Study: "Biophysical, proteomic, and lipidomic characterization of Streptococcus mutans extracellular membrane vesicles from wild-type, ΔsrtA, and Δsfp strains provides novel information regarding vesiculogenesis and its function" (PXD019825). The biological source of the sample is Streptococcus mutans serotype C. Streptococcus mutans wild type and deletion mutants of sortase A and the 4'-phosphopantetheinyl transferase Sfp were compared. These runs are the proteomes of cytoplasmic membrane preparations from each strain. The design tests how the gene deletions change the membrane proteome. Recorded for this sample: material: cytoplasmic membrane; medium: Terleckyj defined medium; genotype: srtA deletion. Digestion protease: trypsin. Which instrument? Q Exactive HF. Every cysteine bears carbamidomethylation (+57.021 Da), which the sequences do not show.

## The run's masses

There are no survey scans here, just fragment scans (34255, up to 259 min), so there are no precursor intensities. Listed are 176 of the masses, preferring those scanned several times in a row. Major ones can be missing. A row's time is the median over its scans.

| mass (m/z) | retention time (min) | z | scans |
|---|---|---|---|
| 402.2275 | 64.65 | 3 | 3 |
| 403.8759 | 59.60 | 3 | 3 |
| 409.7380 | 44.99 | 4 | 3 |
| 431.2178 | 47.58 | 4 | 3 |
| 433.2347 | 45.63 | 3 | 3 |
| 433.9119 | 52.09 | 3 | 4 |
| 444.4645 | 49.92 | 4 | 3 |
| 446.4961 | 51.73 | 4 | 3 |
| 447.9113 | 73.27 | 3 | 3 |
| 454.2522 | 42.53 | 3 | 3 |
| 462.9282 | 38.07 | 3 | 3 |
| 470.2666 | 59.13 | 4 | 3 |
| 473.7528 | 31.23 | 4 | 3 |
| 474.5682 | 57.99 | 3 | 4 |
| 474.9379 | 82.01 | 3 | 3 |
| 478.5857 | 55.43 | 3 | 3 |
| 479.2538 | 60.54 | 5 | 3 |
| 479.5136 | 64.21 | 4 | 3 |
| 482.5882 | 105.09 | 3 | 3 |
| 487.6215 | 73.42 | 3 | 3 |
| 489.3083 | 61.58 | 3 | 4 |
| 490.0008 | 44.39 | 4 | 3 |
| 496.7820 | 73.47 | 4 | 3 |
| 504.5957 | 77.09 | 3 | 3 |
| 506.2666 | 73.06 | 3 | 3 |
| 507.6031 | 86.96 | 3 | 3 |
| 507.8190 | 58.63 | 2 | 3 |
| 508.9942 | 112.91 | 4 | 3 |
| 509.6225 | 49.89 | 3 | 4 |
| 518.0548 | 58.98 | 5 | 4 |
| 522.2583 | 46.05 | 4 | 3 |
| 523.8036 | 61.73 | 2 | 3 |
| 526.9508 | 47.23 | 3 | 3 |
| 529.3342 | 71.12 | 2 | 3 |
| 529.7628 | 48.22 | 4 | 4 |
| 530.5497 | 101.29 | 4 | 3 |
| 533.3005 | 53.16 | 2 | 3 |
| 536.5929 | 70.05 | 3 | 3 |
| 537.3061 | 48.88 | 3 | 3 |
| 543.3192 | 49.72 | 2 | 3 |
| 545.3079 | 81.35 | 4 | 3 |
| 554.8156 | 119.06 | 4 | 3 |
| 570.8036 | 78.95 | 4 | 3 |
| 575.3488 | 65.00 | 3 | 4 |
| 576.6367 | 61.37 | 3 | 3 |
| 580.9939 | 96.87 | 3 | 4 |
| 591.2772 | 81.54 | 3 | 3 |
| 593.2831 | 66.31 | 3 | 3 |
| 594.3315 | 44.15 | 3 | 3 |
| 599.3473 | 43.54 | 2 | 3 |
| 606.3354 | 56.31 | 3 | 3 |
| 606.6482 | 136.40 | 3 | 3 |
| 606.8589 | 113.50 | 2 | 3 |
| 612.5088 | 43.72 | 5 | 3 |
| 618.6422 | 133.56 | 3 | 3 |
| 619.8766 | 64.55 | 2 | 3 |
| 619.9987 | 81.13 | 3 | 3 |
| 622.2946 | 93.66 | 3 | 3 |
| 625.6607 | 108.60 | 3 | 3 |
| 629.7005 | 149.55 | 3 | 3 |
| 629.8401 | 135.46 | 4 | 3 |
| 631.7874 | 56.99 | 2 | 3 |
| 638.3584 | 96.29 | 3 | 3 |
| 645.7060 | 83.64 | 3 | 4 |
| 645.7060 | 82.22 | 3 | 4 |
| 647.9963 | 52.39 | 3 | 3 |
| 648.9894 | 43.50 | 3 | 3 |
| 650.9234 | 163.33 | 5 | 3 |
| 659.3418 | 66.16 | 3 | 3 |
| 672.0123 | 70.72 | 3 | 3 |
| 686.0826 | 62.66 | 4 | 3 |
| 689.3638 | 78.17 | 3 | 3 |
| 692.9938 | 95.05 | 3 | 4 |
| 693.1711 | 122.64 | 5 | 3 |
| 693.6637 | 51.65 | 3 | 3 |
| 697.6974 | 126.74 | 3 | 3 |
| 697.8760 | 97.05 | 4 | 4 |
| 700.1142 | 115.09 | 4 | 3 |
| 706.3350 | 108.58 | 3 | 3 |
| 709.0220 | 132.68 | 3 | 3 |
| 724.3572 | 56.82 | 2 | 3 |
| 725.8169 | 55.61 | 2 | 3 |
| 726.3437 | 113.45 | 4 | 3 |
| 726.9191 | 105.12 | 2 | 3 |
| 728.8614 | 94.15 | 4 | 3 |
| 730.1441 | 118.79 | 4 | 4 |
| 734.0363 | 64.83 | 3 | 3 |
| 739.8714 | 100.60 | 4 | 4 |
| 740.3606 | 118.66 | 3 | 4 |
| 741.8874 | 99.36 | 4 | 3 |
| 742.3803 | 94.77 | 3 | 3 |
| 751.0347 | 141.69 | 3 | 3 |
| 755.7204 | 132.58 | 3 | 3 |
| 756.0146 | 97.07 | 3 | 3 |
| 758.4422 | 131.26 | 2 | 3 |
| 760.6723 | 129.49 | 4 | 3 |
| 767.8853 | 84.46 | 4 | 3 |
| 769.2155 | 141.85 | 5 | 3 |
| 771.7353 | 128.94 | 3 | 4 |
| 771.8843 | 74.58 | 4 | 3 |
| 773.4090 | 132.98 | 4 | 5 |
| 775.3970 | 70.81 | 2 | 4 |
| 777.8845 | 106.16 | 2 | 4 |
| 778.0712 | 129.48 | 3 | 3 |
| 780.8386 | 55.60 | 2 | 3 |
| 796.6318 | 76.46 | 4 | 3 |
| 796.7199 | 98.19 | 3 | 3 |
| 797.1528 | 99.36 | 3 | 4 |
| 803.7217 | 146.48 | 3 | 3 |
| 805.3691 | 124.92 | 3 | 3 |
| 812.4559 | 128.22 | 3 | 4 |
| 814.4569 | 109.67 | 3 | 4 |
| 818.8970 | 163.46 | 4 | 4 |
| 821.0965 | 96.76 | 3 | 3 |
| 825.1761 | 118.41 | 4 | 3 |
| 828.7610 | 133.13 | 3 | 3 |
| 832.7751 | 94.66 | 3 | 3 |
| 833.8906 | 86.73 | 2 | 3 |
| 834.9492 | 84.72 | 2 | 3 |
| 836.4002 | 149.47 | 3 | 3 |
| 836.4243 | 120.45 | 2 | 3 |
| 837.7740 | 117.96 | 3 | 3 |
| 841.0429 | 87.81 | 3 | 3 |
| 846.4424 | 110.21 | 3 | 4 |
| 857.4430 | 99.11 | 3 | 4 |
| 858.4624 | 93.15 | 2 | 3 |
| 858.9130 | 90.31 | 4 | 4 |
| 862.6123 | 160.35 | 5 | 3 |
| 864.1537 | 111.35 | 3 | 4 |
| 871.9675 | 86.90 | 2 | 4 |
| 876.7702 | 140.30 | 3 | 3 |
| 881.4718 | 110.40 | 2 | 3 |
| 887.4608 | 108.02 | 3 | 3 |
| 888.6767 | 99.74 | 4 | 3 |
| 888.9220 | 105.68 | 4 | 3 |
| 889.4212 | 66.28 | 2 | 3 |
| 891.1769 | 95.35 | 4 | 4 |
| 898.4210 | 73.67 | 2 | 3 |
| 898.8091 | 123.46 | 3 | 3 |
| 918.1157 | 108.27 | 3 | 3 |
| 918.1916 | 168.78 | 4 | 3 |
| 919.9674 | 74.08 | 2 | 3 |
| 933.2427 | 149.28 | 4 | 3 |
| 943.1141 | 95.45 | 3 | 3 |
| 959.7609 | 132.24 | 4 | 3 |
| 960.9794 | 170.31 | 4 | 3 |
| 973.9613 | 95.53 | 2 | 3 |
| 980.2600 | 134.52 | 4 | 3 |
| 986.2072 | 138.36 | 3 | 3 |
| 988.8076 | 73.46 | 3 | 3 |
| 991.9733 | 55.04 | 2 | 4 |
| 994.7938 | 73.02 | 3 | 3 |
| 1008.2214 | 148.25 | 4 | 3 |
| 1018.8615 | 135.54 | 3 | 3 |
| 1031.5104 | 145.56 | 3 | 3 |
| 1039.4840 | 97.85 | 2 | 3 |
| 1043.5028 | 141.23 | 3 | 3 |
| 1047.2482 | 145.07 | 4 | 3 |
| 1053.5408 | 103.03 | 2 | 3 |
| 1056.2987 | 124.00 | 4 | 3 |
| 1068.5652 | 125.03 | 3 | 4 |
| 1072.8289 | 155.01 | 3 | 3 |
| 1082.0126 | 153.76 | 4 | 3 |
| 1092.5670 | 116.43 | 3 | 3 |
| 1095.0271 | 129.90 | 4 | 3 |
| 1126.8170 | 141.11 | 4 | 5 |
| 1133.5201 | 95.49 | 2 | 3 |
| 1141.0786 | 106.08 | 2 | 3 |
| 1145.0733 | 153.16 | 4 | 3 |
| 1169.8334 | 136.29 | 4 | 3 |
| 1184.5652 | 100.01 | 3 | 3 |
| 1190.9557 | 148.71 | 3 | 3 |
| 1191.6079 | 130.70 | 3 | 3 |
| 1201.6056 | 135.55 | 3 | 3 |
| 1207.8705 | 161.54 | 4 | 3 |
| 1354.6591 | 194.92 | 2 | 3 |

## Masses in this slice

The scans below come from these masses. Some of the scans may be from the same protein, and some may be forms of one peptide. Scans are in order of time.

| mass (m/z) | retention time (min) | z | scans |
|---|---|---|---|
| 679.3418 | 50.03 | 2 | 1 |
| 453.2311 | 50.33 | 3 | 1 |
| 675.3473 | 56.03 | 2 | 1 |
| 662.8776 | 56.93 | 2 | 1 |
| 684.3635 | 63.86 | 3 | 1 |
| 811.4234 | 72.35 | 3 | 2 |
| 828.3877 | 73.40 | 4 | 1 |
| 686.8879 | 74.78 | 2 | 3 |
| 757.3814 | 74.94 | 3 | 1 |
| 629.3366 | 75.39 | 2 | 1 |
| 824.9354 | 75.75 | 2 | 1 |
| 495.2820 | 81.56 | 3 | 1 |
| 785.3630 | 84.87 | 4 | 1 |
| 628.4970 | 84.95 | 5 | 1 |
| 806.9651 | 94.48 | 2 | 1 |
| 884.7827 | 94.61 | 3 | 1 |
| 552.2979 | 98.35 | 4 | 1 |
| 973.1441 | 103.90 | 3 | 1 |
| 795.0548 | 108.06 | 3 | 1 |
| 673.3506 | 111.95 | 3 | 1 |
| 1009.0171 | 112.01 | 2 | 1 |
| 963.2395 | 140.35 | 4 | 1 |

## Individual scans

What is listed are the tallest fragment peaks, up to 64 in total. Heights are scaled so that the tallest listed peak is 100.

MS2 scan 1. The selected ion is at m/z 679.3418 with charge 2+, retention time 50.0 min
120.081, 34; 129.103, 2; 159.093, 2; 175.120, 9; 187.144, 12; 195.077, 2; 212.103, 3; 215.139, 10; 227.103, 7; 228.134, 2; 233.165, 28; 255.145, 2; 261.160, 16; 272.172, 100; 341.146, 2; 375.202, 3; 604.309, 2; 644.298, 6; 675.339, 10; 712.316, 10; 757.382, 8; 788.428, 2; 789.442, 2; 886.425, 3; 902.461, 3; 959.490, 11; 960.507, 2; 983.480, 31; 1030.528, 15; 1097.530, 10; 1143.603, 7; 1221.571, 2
Annotation:
- 175.12: y1
- 272.17: y2
- 644.30: y5
- 757.38: y6
- 886.43: y7
- 983.48: y8
- 1097.53: y9
- 261.16: b2
- 375.20: b3
- 255.15: y2-NH3
- 233.17: a2
- 212.10: internal NP
- 227.10: internal PE
- 228.13: internal LN
- 341.15: internal NPE
- 712.32: internal PEIEQD
- 120.08: imm F
Peptide matches:
1. FLNPEIEQDPR (99%)
Source protein: Dipeptidase (SMU_1303c, Q8DTN0)
Looks chimeric with: TLIAGNIATAEGAR, charge 2, m/z 679.37; its peaks: b2 215.14, y6 604.31, y7 675.34, y8 788.43, y10 959.49, y11 1030.53

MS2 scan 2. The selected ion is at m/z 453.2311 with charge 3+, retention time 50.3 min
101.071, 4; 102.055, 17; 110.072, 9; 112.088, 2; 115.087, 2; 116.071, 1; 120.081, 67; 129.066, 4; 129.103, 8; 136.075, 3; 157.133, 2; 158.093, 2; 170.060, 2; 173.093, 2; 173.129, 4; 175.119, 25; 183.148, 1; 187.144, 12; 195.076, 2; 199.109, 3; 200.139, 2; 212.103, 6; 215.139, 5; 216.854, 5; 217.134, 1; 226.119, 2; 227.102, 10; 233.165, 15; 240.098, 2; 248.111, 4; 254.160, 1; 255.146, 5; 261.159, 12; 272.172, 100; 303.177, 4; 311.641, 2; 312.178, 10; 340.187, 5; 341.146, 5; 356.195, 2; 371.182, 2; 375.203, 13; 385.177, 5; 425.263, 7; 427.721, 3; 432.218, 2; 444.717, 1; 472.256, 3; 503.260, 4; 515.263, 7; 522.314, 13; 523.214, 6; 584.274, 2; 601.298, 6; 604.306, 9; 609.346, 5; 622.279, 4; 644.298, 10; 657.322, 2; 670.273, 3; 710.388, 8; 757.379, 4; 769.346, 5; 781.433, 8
Same neutral mass as scan 1, in a different charge state and at about the same time. The peaks in common include scan 1's b2, b3, y1, y2, y5 and y6.
Annotation:
- 175.12: y1
- 272.17: y2
- 515.26: y4
- 644.30: y5
- 757.38: y6
- 261.16: b2
- 375.20: b3
- 472.26: b4
- 601.30: b5
- 158.09: y1-NH3
- 254.16: y2-H2O
- 255.15: y2-NH3
- 584.27: b5-NH3
- 233.17: a2
- 199.11: internal PE-CO
- 212.10: internal NP
- 227.10: internal PE
- 340.19: internal PEI
- 341.15: internal NPE
- 101.07: imm Q
- 102.06: imm E
- 112.09: imm R-NH3
- 120.08: imm F
Peptide matches:
1. FLNPEIEQDPR (99%)
Source protein: Dipeptidase (SMU_1303c, Q8DTN0)

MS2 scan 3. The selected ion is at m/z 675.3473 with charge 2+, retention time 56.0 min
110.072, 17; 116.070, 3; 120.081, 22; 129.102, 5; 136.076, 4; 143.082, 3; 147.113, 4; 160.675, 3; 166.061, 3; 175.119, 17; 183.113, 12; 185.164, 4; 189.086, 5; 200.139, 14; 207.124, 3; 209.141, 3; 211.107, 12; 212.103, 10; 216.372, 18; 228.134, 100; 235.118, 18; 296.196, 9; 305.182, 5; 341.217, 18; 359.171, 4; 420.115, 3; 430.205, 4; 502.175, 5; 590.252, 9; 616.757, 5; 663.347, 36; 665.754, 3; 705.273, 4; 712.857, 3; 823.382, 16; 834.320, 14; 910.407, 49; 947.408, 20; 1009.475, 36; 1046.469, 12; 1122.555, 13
Annotation:
- 147.11: y1
- 305.18: y3
- 663.35: y6
- 823.38: y7
- 910.41: y8
- 1009.48: y9
- 1122.56: y10
- 228.13: b2
- 341.22: b3
- 129.10: y1-H2O
- 211.11: b2-NH3
- 200.14: a2
- 212.10: internal PN
- 359.17: internal PNF
- 120.08: imm F
Peptide matches:
1. INIVSCPNFASK (99%)
Source protein: Peptide synthetase (SMU_1345c, Q8DTJ2)

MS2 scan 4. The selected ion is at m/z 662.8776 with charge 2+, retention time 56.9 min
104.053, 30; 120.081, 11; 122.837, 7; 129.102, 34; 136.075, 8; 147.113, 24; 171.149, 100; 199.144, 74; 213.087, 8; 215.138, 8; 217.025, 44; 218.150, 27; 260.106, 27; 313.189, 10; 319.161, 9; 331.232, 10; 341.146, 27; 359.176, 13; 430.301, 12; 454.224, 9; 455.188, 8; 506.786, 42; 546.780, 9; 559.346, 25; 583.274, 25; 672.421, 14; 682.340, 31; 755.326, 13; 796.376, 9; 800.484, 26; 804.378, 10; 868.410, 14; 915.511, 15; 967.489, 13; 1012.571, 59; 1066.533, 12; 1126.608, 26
Annotation:
- 147.11: y1
- 218.15: y2
- 331.23: y3
- 430.30: y4
- 559.35: y5
- 672.42: y6
- 800.48: y7
- 915.51: y8
- 1012.57: y9
- 506.79: y9++
- 1126.61: y10
- 199.14: b2
- 313.19: b3
- 129.10: y1-H2O
- 171.15: a2
- 213.09: internal PD
- 341.15: internal PDQ
- 455.19: internal NPDQ
- 583.27: internal PDQIE
- 682.34: internal PDQIEV
Peptide matches:
1. VVNPDQIEVIAK (99%)
Source protein: 16S rRNA (cytosine(967)-C(5))-methyltransferase (rsmB, A0AAX1K0Y0)

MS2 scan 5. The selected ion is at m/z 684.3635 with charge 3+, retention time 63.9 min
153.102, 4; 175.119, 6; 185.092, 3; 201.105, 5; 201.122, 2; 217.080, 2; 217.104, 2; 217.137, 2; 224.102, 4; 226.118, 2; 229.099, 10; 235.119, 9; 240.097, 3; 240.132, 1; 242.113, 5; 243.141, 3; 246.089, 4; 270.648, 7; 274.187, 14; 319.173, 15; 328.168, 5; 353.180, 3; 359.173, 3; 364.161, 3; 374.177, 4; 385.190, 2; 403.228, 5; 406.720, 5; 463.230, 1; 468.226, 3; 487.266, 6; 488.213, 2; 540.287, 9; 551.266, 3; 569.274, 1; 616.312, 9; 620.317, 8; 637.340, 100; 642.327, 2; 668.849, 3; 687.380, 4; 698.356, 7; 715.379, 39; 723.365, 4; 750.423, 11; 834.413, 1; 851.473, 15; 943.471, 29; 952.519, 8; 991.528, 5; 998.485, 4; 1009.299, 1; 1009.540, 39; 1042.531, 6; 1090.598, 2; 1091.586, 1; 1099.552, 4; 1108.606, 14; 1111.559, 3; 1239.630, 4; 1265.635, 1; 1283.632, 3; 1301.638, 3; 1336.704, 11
Annotation:
- 175.12: y1
- 274.19: y2
- 403.23: y3
- 540.29: y4
- 270.65: y4++
- 637.34: y5
- 319.17: y5++
- 750.42: y6
- 851.47: y7
- 952.52: y8
- 1009.54: y9
- 1108.61: y10
- 1336.70: y12
- 668.85: y12++
- 243.14: b2
- 487.27: b4
- 616.31: b5
- 715.38: b6
- 406.72: b7++
- 943.47: b8
- 1042.53: b9
- 1099.55: b10
- 1301.64: b12
- 991.53: y9-H2O
- 1090.60: y10-H2O
- 1091.59: y10-NH3
- 226.12: b2-NH3
- 698.36: b6-NH3
- 463.23: b8-H2O++
- 1283.63: b12-H2O
- 642.33: b12-H2O++
- 687.38: a6
- 201.11: internal PM-CO
- 229.10: internal PM
- 235.12: internal PH
- 246.09: internal NM
- 328.17: internal VPM
- 359.17: internal NMI
- 364.16: internal PHE
- 385.19: internal PMVG
- 488.21: internal NMIE
Peptide matches:
1. KNMIEVPMVGTTIPHEVR (99%)
Source protein: Small ribosomal subunit protein uS5 (rpsE, P59125)

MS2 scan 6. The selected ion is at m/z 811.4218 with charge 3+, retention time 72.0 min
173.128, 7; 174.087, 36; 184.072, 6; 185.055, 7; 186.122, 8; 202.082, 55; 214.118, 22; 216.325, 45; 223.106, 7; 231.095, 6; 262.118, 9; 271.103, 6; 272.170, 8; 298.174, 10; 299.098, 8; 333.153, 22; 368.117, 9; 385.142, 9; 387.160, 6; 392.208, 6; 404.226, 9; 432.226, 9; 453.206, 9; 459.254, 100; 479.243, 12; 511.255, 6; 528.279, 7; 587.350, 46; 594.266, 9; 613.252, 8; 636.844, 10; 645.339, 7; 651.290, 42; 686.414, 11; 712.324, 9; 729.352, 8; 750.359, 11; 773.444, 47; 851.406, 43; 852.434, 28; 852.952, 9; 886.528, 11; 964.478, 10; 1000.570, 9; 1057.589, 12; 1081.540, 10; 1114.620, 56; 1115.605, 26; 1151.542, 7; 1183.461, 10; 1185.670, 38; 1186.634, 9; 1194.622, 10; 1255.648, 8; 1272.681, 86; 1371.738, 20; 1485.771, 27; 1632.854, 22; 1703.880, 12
Annotation: -
Peptide matches: none found

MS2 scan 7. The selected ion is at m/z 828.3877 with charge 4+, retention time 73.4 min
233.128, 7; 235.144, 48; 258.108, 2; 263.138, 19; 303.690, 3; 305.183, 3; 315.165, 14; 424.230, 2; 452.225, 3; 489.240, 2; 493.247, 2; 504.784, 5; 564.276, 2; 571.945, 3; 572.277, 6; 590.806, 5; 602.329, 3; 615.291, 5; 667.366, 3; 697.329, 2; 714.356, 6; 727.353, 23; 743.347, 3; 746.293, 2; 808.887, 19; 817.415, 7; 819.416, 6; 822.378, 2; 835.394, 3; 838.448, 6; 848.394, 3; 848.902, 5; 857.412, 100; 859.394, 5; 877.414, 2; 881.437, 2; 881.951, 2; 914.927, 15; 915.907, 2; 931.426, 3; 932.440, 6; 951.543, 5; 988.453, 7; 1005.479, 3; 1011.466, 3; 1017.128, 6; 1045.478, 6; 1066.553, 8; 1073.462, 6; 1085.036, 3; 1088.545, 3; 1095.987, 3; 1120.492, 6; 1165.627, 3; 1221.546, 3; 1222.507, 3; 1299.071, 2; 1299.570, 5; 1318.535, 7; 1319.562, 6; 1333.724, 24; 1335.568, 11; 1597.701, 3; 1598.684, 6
Annotation:
- 504.78: y8++
- 590.81: y10++
- 727.35: y13++
- 808.89: y14++
- 857.41: y15++
- 571.95: y15+++
- 914.93: y16++
- 988.45: y17++
- 1045.48: y18++
- 697.33: y18+++
- 1095.99: y19++
- 1299.07: y22++
- 263.14: b2
- 714.36: b6
- 877.41: b7
- 1005.48: b8
- 1120.49: b9
- 1221.55: b10
- 1597.70: b13
- 848.39: y15-H2O++
- 848.90: y15-NH3++
- 859.39: b7-H2O
- 235.14: a2
- 315.17: internal LSN
- 452.23: internal LSNH
- 572.28: y15+++ 13C
- 1299.57: y22++ 13C
Peptide matches:
1. YVLSNHYQDTNFDPYGSEGDRLSQTTFR (90%)
Source protein: Dipeptidase (SMU_1303c, Q8DTN0)

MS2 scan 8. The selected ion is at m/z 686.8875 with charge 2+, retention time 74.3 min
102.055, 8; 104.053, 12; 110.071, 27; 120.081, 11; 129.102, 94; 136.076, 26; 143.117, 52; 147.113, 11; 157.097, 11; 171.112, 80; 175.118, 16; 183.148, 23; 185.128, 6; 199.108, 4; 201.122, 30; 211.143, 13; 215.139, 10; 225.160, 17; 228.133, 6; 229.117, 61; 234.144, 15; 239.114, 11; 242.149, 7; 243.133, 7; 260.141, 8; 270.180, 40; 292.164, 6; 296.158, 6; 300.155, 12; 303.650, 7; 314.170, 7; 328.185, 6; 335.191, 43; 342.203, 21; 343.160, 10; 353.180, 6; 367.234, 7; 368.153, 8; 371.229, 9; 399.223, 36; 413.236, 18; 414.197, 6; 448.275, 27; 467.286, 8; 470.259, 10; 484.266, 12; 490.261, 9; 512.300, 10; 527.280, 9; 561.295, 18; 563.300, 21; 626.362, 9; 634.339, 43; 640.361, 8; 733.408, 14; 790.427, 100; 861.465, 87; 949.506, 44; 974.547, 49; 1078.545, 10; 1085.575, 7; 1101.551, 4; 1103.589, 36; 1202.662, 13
Annotation:
- 147.11: y1
- 234.14: y2
- 335.19: y3
- 448.28: y4
- 563.30: y5
- 634.34: y6
- 733.41: y7
- 790.43: y8
- 861.47: y9
- 974.55: y10
- 1103.59: y11
- 1202.66: y12
- 171.11: b2
- 270.18: b3
- 399.22: b4
- 640.36: b7
- 129.10: y1-H2O
- 1085.58: y11-H2O
- 143.12: a2
- 371.23: a4
- 157.10: internal GV
- 185.13: internal LA
- 201.12: internal VE-CO
- 215.14: internal IT
- 228.13: internal AGV
- 229.12: internal VE
- 242.15: internal LAG
- 243.13: internal EL
- 296.16: internal ELA-H2O
- 300.16: internal ADI
- 314.17: internal ELA
- 328.19: internal VVE
- 342.20: internal VEL
- 343.16: internal GVAD
- 413.24: internal VELA
- 102.06: imm E
Peptide matches:
1. AVVELAGVADITSK (99%)
Source protein: Small ribosomal subunit protein uS5 (rpsE, P59125)

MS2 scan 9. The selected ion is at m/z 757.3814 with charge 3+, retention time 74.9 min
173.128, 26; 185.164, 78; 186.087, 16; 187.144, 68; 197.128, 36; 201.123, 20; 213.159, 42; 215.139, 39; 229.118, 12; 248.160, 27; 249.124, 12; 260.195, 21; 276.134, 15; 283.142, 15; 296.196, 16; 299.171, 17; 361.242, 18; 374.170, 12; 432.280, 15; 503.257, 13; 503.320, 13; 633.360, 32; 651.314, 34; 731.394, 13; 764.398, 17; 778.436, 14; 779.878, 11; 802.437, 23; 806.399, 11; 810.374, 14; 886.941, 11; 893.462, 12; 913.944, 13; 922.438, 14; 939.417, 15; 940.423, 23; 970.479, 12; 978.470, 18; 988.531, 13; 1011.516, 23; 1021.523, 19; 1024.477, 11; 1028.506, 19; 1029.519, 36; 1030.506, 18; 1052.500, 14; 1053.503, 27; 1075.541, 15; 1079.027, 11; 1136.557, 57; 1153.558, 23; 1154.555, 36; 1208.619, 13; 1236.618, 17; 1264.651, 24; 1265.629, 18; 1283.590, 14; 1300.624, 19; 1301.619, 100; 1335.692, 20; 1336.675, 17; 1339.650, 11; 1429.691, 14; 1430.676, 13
Annotation:
- 260.20: y2
- 633.36: y5
- 764.40: y6
- 1029.52: y8
- 1429.69: y12
- 779.88: y13++
- 886.94: y15++
- 1079.03: y19++
- 299.17: b3
- 1011.52: y8-H2O
- 913.94: y16-NH3++
- 1053.50: b19-H2O++
Peptide matches:
1. IGQQATIEGETIHQMPFEIK (90%)
Source protein: Glycerol dehydrogenase (gldA, Q8DVJ3)
Looks chimeric with: ITVEDTFQAKDQDFQAALTK, charge 3, m/z 757.05; its peaks: b2 215.14, y2 248.16, y3 361.24, y4 432.28, y7 778.44, y8 893.46, y9 1021.52, y10 1136.56, y11 1264.65

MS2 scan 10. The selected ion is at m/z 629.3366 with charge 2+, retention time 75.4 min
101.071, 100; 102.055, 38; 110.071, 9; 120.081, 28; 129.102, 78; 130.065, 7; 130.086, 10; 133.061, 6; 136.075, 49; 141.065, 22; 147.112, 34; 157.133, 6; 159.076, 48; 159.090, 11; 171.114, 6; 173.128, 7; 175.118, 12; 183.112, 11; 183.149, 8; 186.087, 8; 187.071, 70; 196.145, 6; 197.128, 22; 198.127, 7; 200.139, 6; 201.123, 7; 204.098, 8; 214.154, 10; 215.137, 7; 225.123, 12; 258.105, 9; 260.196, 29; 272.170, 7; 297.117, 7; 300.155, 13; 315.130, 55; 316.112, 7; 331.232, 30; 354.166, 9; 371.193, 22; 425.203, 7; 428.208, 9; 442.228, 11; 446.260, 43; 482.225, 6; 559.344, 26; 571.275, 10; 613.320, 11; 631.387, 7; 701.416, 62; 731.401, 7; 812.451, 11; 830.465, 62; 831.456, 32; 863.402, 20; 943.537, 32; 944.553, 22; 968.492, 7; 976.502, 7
Annotation: -
Peptide matches: unidentified

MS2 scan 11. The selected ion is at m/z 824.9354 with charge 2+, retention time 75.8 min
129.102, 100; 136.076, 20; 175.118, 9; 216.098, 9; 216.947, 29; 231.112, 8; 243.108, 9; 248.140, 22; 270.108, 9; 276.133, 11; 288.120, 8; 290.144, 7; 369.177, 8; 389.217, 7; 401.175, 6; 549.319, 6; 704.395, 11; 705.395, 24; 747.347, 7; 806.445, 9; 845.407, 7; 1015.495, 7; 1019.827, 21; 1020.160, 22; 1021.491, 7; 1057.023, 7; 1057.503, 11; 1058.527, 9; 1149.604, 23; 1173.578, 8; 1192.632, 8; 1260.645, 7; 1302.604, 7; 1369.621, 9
Annotation:
- 1260.65: y10
- 276.13: b2
- 389.22: b3
- 129.10: y1-H2O
- 248.14: a2
- 136.08: imm Y
Peptide matches:
1. KM(ox)LKIMIYGYMNK (30%)
Source protein: Transposase (A0A7T1TW40), if the peptide is right

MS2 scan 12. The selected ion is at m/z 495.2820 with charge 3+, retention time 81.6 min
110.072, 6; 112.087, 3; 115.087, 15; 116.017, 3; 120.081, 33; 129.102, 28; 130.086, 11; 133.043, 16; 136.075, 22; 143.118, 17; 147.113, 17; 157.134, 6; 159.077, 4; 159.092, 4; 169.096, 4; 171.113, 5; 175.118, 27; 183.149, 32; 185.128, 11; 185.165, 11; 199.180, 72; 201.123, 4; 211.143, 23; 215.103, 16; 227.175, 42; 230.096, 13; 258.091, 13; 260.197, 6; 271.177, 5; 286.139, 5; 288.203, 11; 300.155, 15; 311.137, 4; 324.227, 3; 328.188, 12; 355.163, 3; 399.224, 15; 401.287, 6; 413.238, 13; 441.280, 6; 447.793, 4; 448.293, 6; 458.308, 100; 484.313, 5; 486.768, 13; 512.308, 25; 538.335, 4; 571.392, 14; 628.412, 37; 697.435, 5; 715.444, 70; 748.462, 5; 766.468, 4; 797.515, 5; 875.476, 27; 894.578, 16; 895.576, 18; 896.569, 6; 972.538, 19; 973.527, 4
Annotation:
- 175.12: y1
- 288.20: y2
- 401.29: y3
- 458.31: y4
- 571.39: y5
- 628.41: y6
- 715.44: y7
- 875.48: y8
- 972.54: y9
- 486.77: y9++
- 227.18: b2
- 512.31: b5
- 271.18: y2-NH3
- 441.28: y4-NH3
- 697.44: y7-H2O
- 199.18: a2
- 484.31: a5
- 143.12: internal GI-CO
- 169.10: internal AP
- 171.11: internal GI
- 215.10: internal VD
- 230.10: internal PC-CO
- 258.09: internal PC
- 286.14: internal VDA
- 328.19: internal LVD
- 399.22: internal LVDA
- 112.09: imm R-NH3
- 133.04: imm C(cam)
Peptide matches:
1. ILVDAPCSGIGLIR (99%)
Source protein: 16S rRNA (cytosine(967)-C(5))-methyltransferase (rsmB, A0AAX1K0Y0)

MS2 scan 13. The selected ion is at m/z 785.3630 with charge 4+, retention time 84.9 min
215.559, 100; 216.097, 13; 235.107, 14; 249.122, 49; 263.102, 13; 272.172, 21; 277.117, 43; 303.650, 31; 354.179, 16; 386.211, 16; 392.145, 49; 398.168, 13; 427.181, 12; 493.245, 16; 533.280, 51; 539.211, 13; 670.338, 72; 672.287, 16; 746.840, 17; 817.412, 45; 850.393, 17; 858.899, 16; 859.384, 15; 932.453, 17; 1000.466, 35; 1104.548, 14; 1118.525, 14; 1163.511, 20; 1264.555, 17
Annotation:
- 272.17: y2
- 386.21: y3
- 533.28: y4
- 670.34: y5
- 1000.47: y8
- 1163.51: y9
- 1264.56: y10
- 746.84: y12++
Peptide matches:
1. YSNDLKDFIADNHLDLTYSNEHFNPR (90%)
Source protein: Dipeptidase (SMU_1303c, Q8DTN0)

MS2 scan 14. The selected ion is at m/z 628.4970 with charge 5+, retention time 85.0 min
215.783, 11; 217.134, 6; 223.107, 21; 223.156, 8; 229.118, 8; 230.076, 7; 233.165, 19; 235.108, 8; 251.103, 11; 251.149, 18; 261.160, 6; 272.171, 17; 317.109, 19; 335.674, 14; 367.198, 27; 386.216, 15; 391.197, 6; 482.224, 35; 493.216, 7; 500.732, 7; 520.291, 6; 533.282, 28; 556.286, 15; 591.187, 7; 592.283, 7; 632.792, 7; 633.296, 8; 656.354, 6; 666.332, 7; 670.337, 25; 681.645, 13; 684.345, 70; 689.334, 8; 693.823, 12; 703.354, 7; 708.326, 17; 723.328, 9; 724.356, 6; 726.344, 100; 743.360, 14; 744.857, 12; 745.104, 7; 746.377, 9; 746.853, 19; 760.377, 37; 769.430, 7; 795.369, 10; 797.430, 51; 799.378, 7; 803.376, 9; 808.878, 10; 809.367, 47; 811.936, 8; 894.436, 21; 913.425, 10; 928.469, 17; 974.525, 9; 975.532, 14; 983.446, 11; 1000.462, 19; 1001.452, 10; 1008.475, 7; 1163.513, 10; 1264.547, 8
Same neutral mass as scan 13, in a different charge state and at about the same time. The peaks in common include that scan's y2, y3, y4, y5, y8, y9, y10 and y12++.
Annotation:
- 272.17: y2
- 386.22: y3
- 533.28: y4
- 670.34: y5
- 335.67: y5++
- 799.38: y6
- 913.43: y7
- 1000.46: y8
- 500.73: y8++
- 1163.51: y9
- 1264.55: y10
- 632.79: y10++
- 689.33: y11++
- 746.85: y12++
- 803.38: y13++
- 681.65: y17+++
- 251.10: b2
- 983.45: b8
- 391.20: y6-H2O++
- 703.35: b6-H2O
- 633.30: b11-NH3++
- 223.11: a2
- 317.11: internal SND
Peptide matches:
1. YSNDLKDFIADNHLDLTYSNEHFNPR (99%)
Source protein: Dipeptidase (SMU_1303c, Q8DTN0)

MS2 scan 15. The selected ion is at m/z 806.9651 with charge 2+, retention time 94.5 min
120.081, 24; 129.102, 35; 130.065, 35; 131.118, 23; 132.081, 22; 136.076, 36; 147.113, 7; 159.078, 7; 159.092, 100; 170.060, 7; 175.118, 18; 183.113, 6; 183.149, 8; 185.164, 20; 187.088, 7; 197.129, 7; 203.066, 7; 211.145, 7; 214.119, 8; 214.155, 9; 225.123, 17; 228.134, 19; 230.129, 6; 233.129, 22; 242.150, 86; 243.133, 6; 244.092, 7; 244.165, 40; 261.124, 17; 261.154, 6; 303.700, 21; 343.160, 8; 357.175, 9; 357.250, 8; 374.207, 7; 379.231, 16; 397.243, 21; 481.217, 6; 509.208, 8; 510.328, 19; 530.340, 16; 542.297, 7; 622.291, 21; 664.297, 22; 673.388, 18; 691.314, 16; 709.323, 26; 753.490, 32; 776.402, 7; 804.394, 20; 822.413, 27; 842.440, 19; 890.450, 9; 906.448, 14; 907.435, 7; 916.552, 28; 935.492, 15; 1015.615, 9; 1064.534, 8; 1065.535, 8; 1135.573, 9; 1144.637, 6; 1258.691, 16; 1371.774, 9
Annotation:
- 147.11: y1
- 244.17: y2
- 357.25: y3
- 753.49: y7
- 916.55: y8
- 1015.62: y9
- 1258.69: y11
- 1371.77: y12
- 242.15: b2
- 129.10: y1-H2O
- 225.12: b2-NH3
- 842.44: b7-H2O
- 214.16: a2
- 343.16: internal NEV
- 357.18: internal INE
- 374.21: internal YPI
- 397.24: internal PISV
- 510.33: internal PISVI
- 136.08: imm Y
Peptide matches:
1. LQINEVYPISVIPK (99%)
Source protein: Peptide synthetase (SMU_1345c, Q8DTJ2)

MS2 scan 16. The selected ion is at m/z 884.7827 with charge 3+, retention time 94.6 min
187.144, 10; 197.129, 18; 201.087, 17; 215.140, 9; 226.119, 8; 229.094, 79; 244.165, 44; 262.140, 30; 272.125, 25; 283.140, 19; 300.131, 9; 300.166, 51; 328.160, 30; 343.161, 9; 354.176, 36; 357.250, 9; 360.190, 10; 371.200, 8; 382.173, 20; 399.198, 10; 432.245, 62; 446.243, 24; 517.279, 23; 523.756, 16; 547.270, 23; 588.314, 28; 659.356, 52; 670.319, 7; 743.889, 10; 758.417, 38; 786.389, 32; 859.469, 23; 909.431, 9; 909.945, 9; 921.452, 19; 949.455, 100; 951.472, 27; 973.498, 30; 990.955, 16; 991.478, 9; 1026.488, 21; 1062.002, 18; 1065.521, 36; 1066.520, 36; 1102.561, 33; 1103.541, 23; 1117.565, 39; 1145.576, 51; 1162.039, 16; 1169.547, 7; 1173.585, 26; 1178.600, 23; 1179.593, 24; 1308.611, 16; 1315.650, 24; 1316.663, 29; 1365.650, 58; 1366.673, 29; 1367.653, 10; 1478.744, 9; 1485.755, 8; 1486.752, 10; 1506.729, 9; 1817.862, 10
Annotation:
- 244.17: y2
- 357.25: y3
- 517.28: y4
- 588.31: y5
- 659.36: y6
- 758.42: y7
- 859.47: y8
- 973.50: y9
- 1102.56: y10
- 1173.59: y11
- 786.39: b6
- 949.46: b7
- 523.76: b8++
- 1145.58: b9
- 1365.65: b11
- 1478.74: b12
- 371.20: y7-NH3++
- 360.19: internal YPV
Peptide matches:
1. LRENCIYPVYGLAENTVAACLPK isolated at M+1 (99%)
Source protein: Peptide synthetase (SMU_1345c, Q8DTJ2)

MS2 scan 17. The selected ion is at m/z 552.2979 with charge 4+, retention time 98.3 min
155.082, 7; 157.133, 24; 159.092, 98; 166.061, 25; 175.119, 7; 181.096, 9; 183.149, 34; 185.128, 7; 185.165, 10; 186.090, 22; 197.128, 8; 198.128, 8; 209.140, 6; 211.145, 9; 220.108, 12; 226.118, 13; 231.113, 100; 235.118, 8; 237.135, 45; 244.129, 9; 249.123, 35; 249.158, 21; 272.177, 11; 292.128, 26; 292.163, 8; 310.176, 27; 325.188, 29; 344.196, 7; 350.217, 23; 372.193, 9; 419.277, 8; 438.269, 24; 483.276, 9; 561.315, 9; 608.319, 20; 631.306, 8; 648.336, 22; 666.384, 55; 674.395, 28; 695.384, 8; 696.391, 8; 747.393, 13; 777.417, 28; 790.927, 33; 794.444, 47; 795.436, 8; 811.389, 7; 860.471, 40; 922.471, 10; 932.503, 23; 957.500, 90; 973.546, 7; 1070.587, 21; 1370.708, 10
Annotation:
- 310.18: y2
- 438.27: y3
- 666.38: y5
- 794.44: y6
- 957.50: y7
- 1070.59: y8
- 1370.71: y10
- 790.93: y12++
- 292.16: y2-H2O
- 777.42: y6-NH3
- 372.19: b3-H2O
- 608.32: b5-H2O
- 932.50: b8-H2O
- 249.12: a2
- 183.15: internal PI-CO
- 209.14: internal VH-CO
- 211.15: internal PI
- 235.12: internal HP
- 237.14: internal VH
- 244.13: internal DK
- 292.13: internal YQ
- 325.19: internal PIN
- 350.22: internal IVH
- 159.09: imm W
Peptide matches:
1. EFIVHPINWLYQIDKYK (99%)
Source protein: Peptide synthetase (SMU_1345c, Q8DTJ2)

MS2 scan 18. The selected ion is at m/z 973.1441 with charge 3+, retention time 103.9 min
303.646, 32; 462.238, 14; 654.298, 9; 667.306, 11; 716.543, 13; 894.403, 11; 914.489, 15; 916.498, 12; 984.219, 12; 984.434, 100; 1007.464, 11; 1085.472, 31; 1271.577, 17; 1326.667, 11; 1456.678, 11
Annotation:
- 667.31: y5
- 984.43: y8
- 1085.47: y9
- 1271.58: y11
- 1007.46: b9
Peptide matches:
1. ILPEGYYGNIELNGLSVTPGYYNNEK (60%)
Source protein: Peptide synthetase (SMU_1345c, Q8DTJ2), if the peptide is right

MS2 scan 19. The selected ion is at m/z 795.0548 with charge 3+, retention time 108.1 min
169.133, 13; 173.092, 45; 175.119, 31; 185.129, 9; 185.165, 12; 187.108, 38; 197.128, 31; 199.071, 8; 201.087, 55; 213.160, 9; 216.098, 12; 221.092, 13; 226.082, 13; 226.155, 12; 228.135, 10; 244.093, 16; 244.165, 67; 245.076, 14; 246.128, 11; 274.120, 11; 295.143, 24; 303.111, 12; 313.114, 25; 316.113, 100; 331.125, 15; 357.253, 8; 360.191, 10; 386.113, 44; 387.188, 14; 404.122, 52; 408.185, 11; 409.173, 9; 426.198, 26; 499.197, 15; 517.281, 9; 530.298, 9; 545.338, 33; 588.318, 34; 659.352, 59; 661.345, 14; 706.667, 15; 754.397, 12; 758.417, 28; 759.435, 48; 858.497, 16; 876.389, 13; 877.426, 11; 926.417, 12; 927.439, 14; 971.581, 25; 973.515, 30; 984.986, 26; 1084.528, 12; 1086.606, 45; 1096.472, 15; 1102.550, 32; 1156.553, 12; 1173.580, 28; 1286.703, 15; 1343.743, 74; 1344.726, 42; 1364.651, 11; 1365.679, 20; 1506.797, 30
Annotation:
- 244.17: y2
- 357.25: y3
- 517.28: y4
- 588.32: y5
- 659.35: y6
- 758.42: y7
- 973.52: y9
- 1102.55: y10
- 1173.58: y11
- 244.09: b2
- 404.12: b3
- 876.39: b7
- 1096.47: b9
- 226.16: y2-H2O
- 1084.53: y10-H2O
- 1156.55: y11-NH3
- 226.08: b2-H2O
- 386.11: b3-H2O
- 499.20: b4-H2O
- 216.10: a2
- 303.11: internal AAC
- 360.19: internal YPV
- 530.30: internal PVYGL
Peptide matches:
1. ENCIYPVYGLAENTVAACLPK isolated at M+1 (99%)
Source protein: Peptide synthetase (SMU_1345c, Q8DTJ2)

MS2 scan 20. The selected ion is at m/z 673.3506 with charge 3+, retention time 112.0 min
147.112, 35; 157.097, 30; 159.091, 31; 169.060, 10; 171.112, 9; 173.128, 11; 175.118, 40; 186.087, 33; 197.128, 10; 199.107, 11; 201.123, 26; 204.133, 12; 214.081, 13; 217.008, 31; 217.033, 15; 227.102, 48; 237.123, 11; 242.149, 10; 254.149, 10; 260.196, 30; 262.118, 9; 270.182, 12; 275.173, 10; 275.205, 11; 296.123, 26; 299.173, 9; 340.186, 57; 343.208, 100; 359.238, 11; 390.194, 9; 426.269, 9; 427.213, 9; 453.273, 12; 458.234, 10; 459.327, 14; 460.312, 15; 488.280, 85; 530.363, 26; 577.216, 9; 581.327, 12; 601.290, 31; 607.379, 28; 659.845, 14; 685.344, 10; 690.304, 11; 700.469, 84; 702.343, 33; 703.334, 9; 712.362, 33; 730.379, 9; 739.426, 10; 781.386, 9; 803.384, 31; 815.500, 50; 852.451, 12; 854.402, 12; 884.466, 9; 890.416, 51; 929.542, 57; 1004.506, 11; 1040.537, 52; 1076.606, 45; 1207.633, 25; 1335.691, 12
Annotation:
- 147.11: y1
- 260.20: y2
- 460.31: y4
- 607.38: y5
- 1040.54: y9
- 157.10: b2
- 270.18: b3
Peptide matches:
1. GVIYTDNTLSTNMFSILK isolated at M+1 (90%)
Source protein: Peptide synthetase (SMU_1345c, Q8DTJ2)

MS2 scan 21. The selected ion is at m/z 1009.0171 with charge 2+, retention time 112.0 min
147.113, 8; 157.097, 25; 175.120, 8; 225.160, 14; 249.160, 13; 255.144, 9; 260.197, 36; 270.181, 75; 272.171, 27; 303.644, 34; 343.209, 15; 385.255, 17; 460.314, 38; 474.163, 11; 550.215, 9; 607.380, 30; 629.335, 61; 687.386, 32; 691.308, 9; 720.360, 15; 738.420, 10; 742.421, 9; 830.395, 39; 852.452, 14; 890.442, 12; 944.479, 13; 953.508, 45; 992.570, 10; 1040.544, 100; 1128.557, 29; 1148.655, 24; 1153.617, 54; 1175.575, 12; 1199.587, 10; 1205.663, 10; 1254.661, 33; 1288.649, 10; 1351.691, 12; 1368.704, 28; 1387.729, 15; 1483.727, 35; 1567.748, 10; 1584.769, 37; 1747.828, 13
Annotation:
- 147.11: y1
- 260.20: y2
- 460.31: y4
- 607.38: y5
- 738.42: y6
- 852.45: y7
- 953.51: y8
- 1040.54: y9
- 1153.62: y10
- 1254.66: y11
- 1368.70: y12
- 1483.73: y13
- 1584.77: y14
- 1747.83: y15
- 157.10: b2
- 270.18: b3
- 1351.69: y12-NH3
- 1567.75: y14-NH3
Peptide matches:
1. GVIYTDNTLSTNMFSILK (99%)
Source protein: Peptide synthetase (SMU_1345c, Q8DTJ2)

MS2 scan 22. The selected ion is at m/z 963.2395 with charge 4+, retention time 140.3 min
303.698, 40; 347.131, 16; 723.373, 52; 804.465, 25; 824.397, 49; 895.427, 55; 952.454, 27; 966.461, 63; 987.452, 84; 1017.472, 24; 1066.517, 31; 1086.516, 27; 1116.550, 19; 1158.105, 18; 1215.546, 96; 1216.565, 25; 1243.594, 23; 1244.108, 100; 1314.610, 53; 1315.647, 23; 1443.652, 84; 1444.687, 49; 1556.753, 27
Annotation: -
Peptide matches: no confident match

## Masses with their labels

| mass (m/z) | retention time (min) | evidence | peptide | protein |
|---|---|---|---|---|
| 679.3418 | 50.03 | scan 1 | FLNPEIEQDPR | Dipeptidase (Q8DTN0) |
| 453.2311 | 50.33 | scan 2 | FLNPEIEQDPR | Dipeptidase (Q8DTN0) |
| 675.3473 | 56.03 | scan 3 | INIVSCPNFASK | Peptide synthetase (Q8DTJ2) |
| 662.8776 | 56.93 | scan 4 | VVNPDQIEVIAK | rsmB |
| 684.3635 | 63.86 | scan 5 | KNMIEVPMVGTTIPHEVR | rpsE |
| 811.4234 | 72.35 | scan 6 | no label | - |
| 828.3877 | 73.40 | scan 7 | YVLSNHYQDTNFDPYGSEGDRLSQTTFR | Dipeptidase (Q8DTN0) |
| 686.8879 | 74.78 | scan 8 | AVVELAGVADITSK | rpsE |
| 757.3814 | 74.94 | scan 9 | IGQQATIEGETIHQMPFEIK | gldA |
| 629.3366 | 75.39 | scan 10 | no label | - |
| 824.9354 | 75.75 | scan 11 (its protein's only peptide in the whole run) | KM(ox)LKIMIYGYMNK (only a guess) | Transposase (A0A7T1TW40), if the peptide is right (rests on one peptide) |
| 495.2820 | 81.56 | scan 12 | ILVDAPCSGIGLIR | rsmB |
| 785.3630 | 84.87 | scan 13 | YSNDLKDFIADNHLDLTYSNEHFNPR | Dipeptidase (Q8DTN0) |
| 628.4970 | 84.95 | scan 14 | YSNDLKDFIADNHLDLTYSNEHFNPR | Dipeptidase (Q8DTN0) |
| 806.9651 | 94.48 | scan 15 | LQINEVYPISVIPK | Peptide synthetase (Q8DTJ2) |
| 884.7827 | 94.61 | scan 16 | LRENCIYPVYGLAENTVAACLPK isolated at M+1 | Peptide synthetase (Q8DTJ2) |
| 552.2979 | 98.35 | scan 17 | EFIVHPINWLYQIDKYK | Peptide synthetase (Q8DTJ2) |
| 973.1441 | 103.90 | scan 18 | ILPEGYYGNIELNGLSVTPGYYNNEK (uncertain) | Peptide synthetase (Q8DTJ2), if the peptide is right |
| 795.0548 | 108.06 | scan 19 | ENCIYPVYGLAENTVAACLPK isolated at M+1 | Peptide synthetase (Q8DTJ2) |
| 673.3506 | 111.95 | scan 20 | GVIYTDNTLSTNMFSILK isolated at M+1 | Peptide synthetase (Q8DTJ2) |
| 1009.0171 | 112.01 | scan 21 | GVIYTDNTLSTNMFSILK | Peptide synthetase (Q8DTJ2) |
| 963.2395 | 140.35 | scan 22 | no label | - |

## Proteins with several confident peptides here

- Scans 1, 2, 7, 13 and 14: 3 peptides of Dipeptidase (SMU_1303c, Q8DTN0). These scans cover residues 204-229, 253-263 and 284-311 of its 466 residues.
- Scans 3, 15, 16, 17, 19, 20 and 21: 6 peptides of Peptide synthetase (SMU_1345c, Q8DTJ2). These scans cover residues 162-179, 222-250, 296-318 and 504-517 of its 633 residues. Scan 18 may belong here too.
- Scans 4 and 12: 2 peptides of 16S rRNA (cytosine(967)-C(5))-methyltransferase (rsmB, A0AAX1K0Y0). These scans cover residues 188-199 and 324-337 of its 440 residues.
- Scans 5 and 8: 2 peptides of Small ribosomal subunit protein uS5 (rpsE, P59125). These scans cover residues 68-85 and 112-125 of its 164 residues.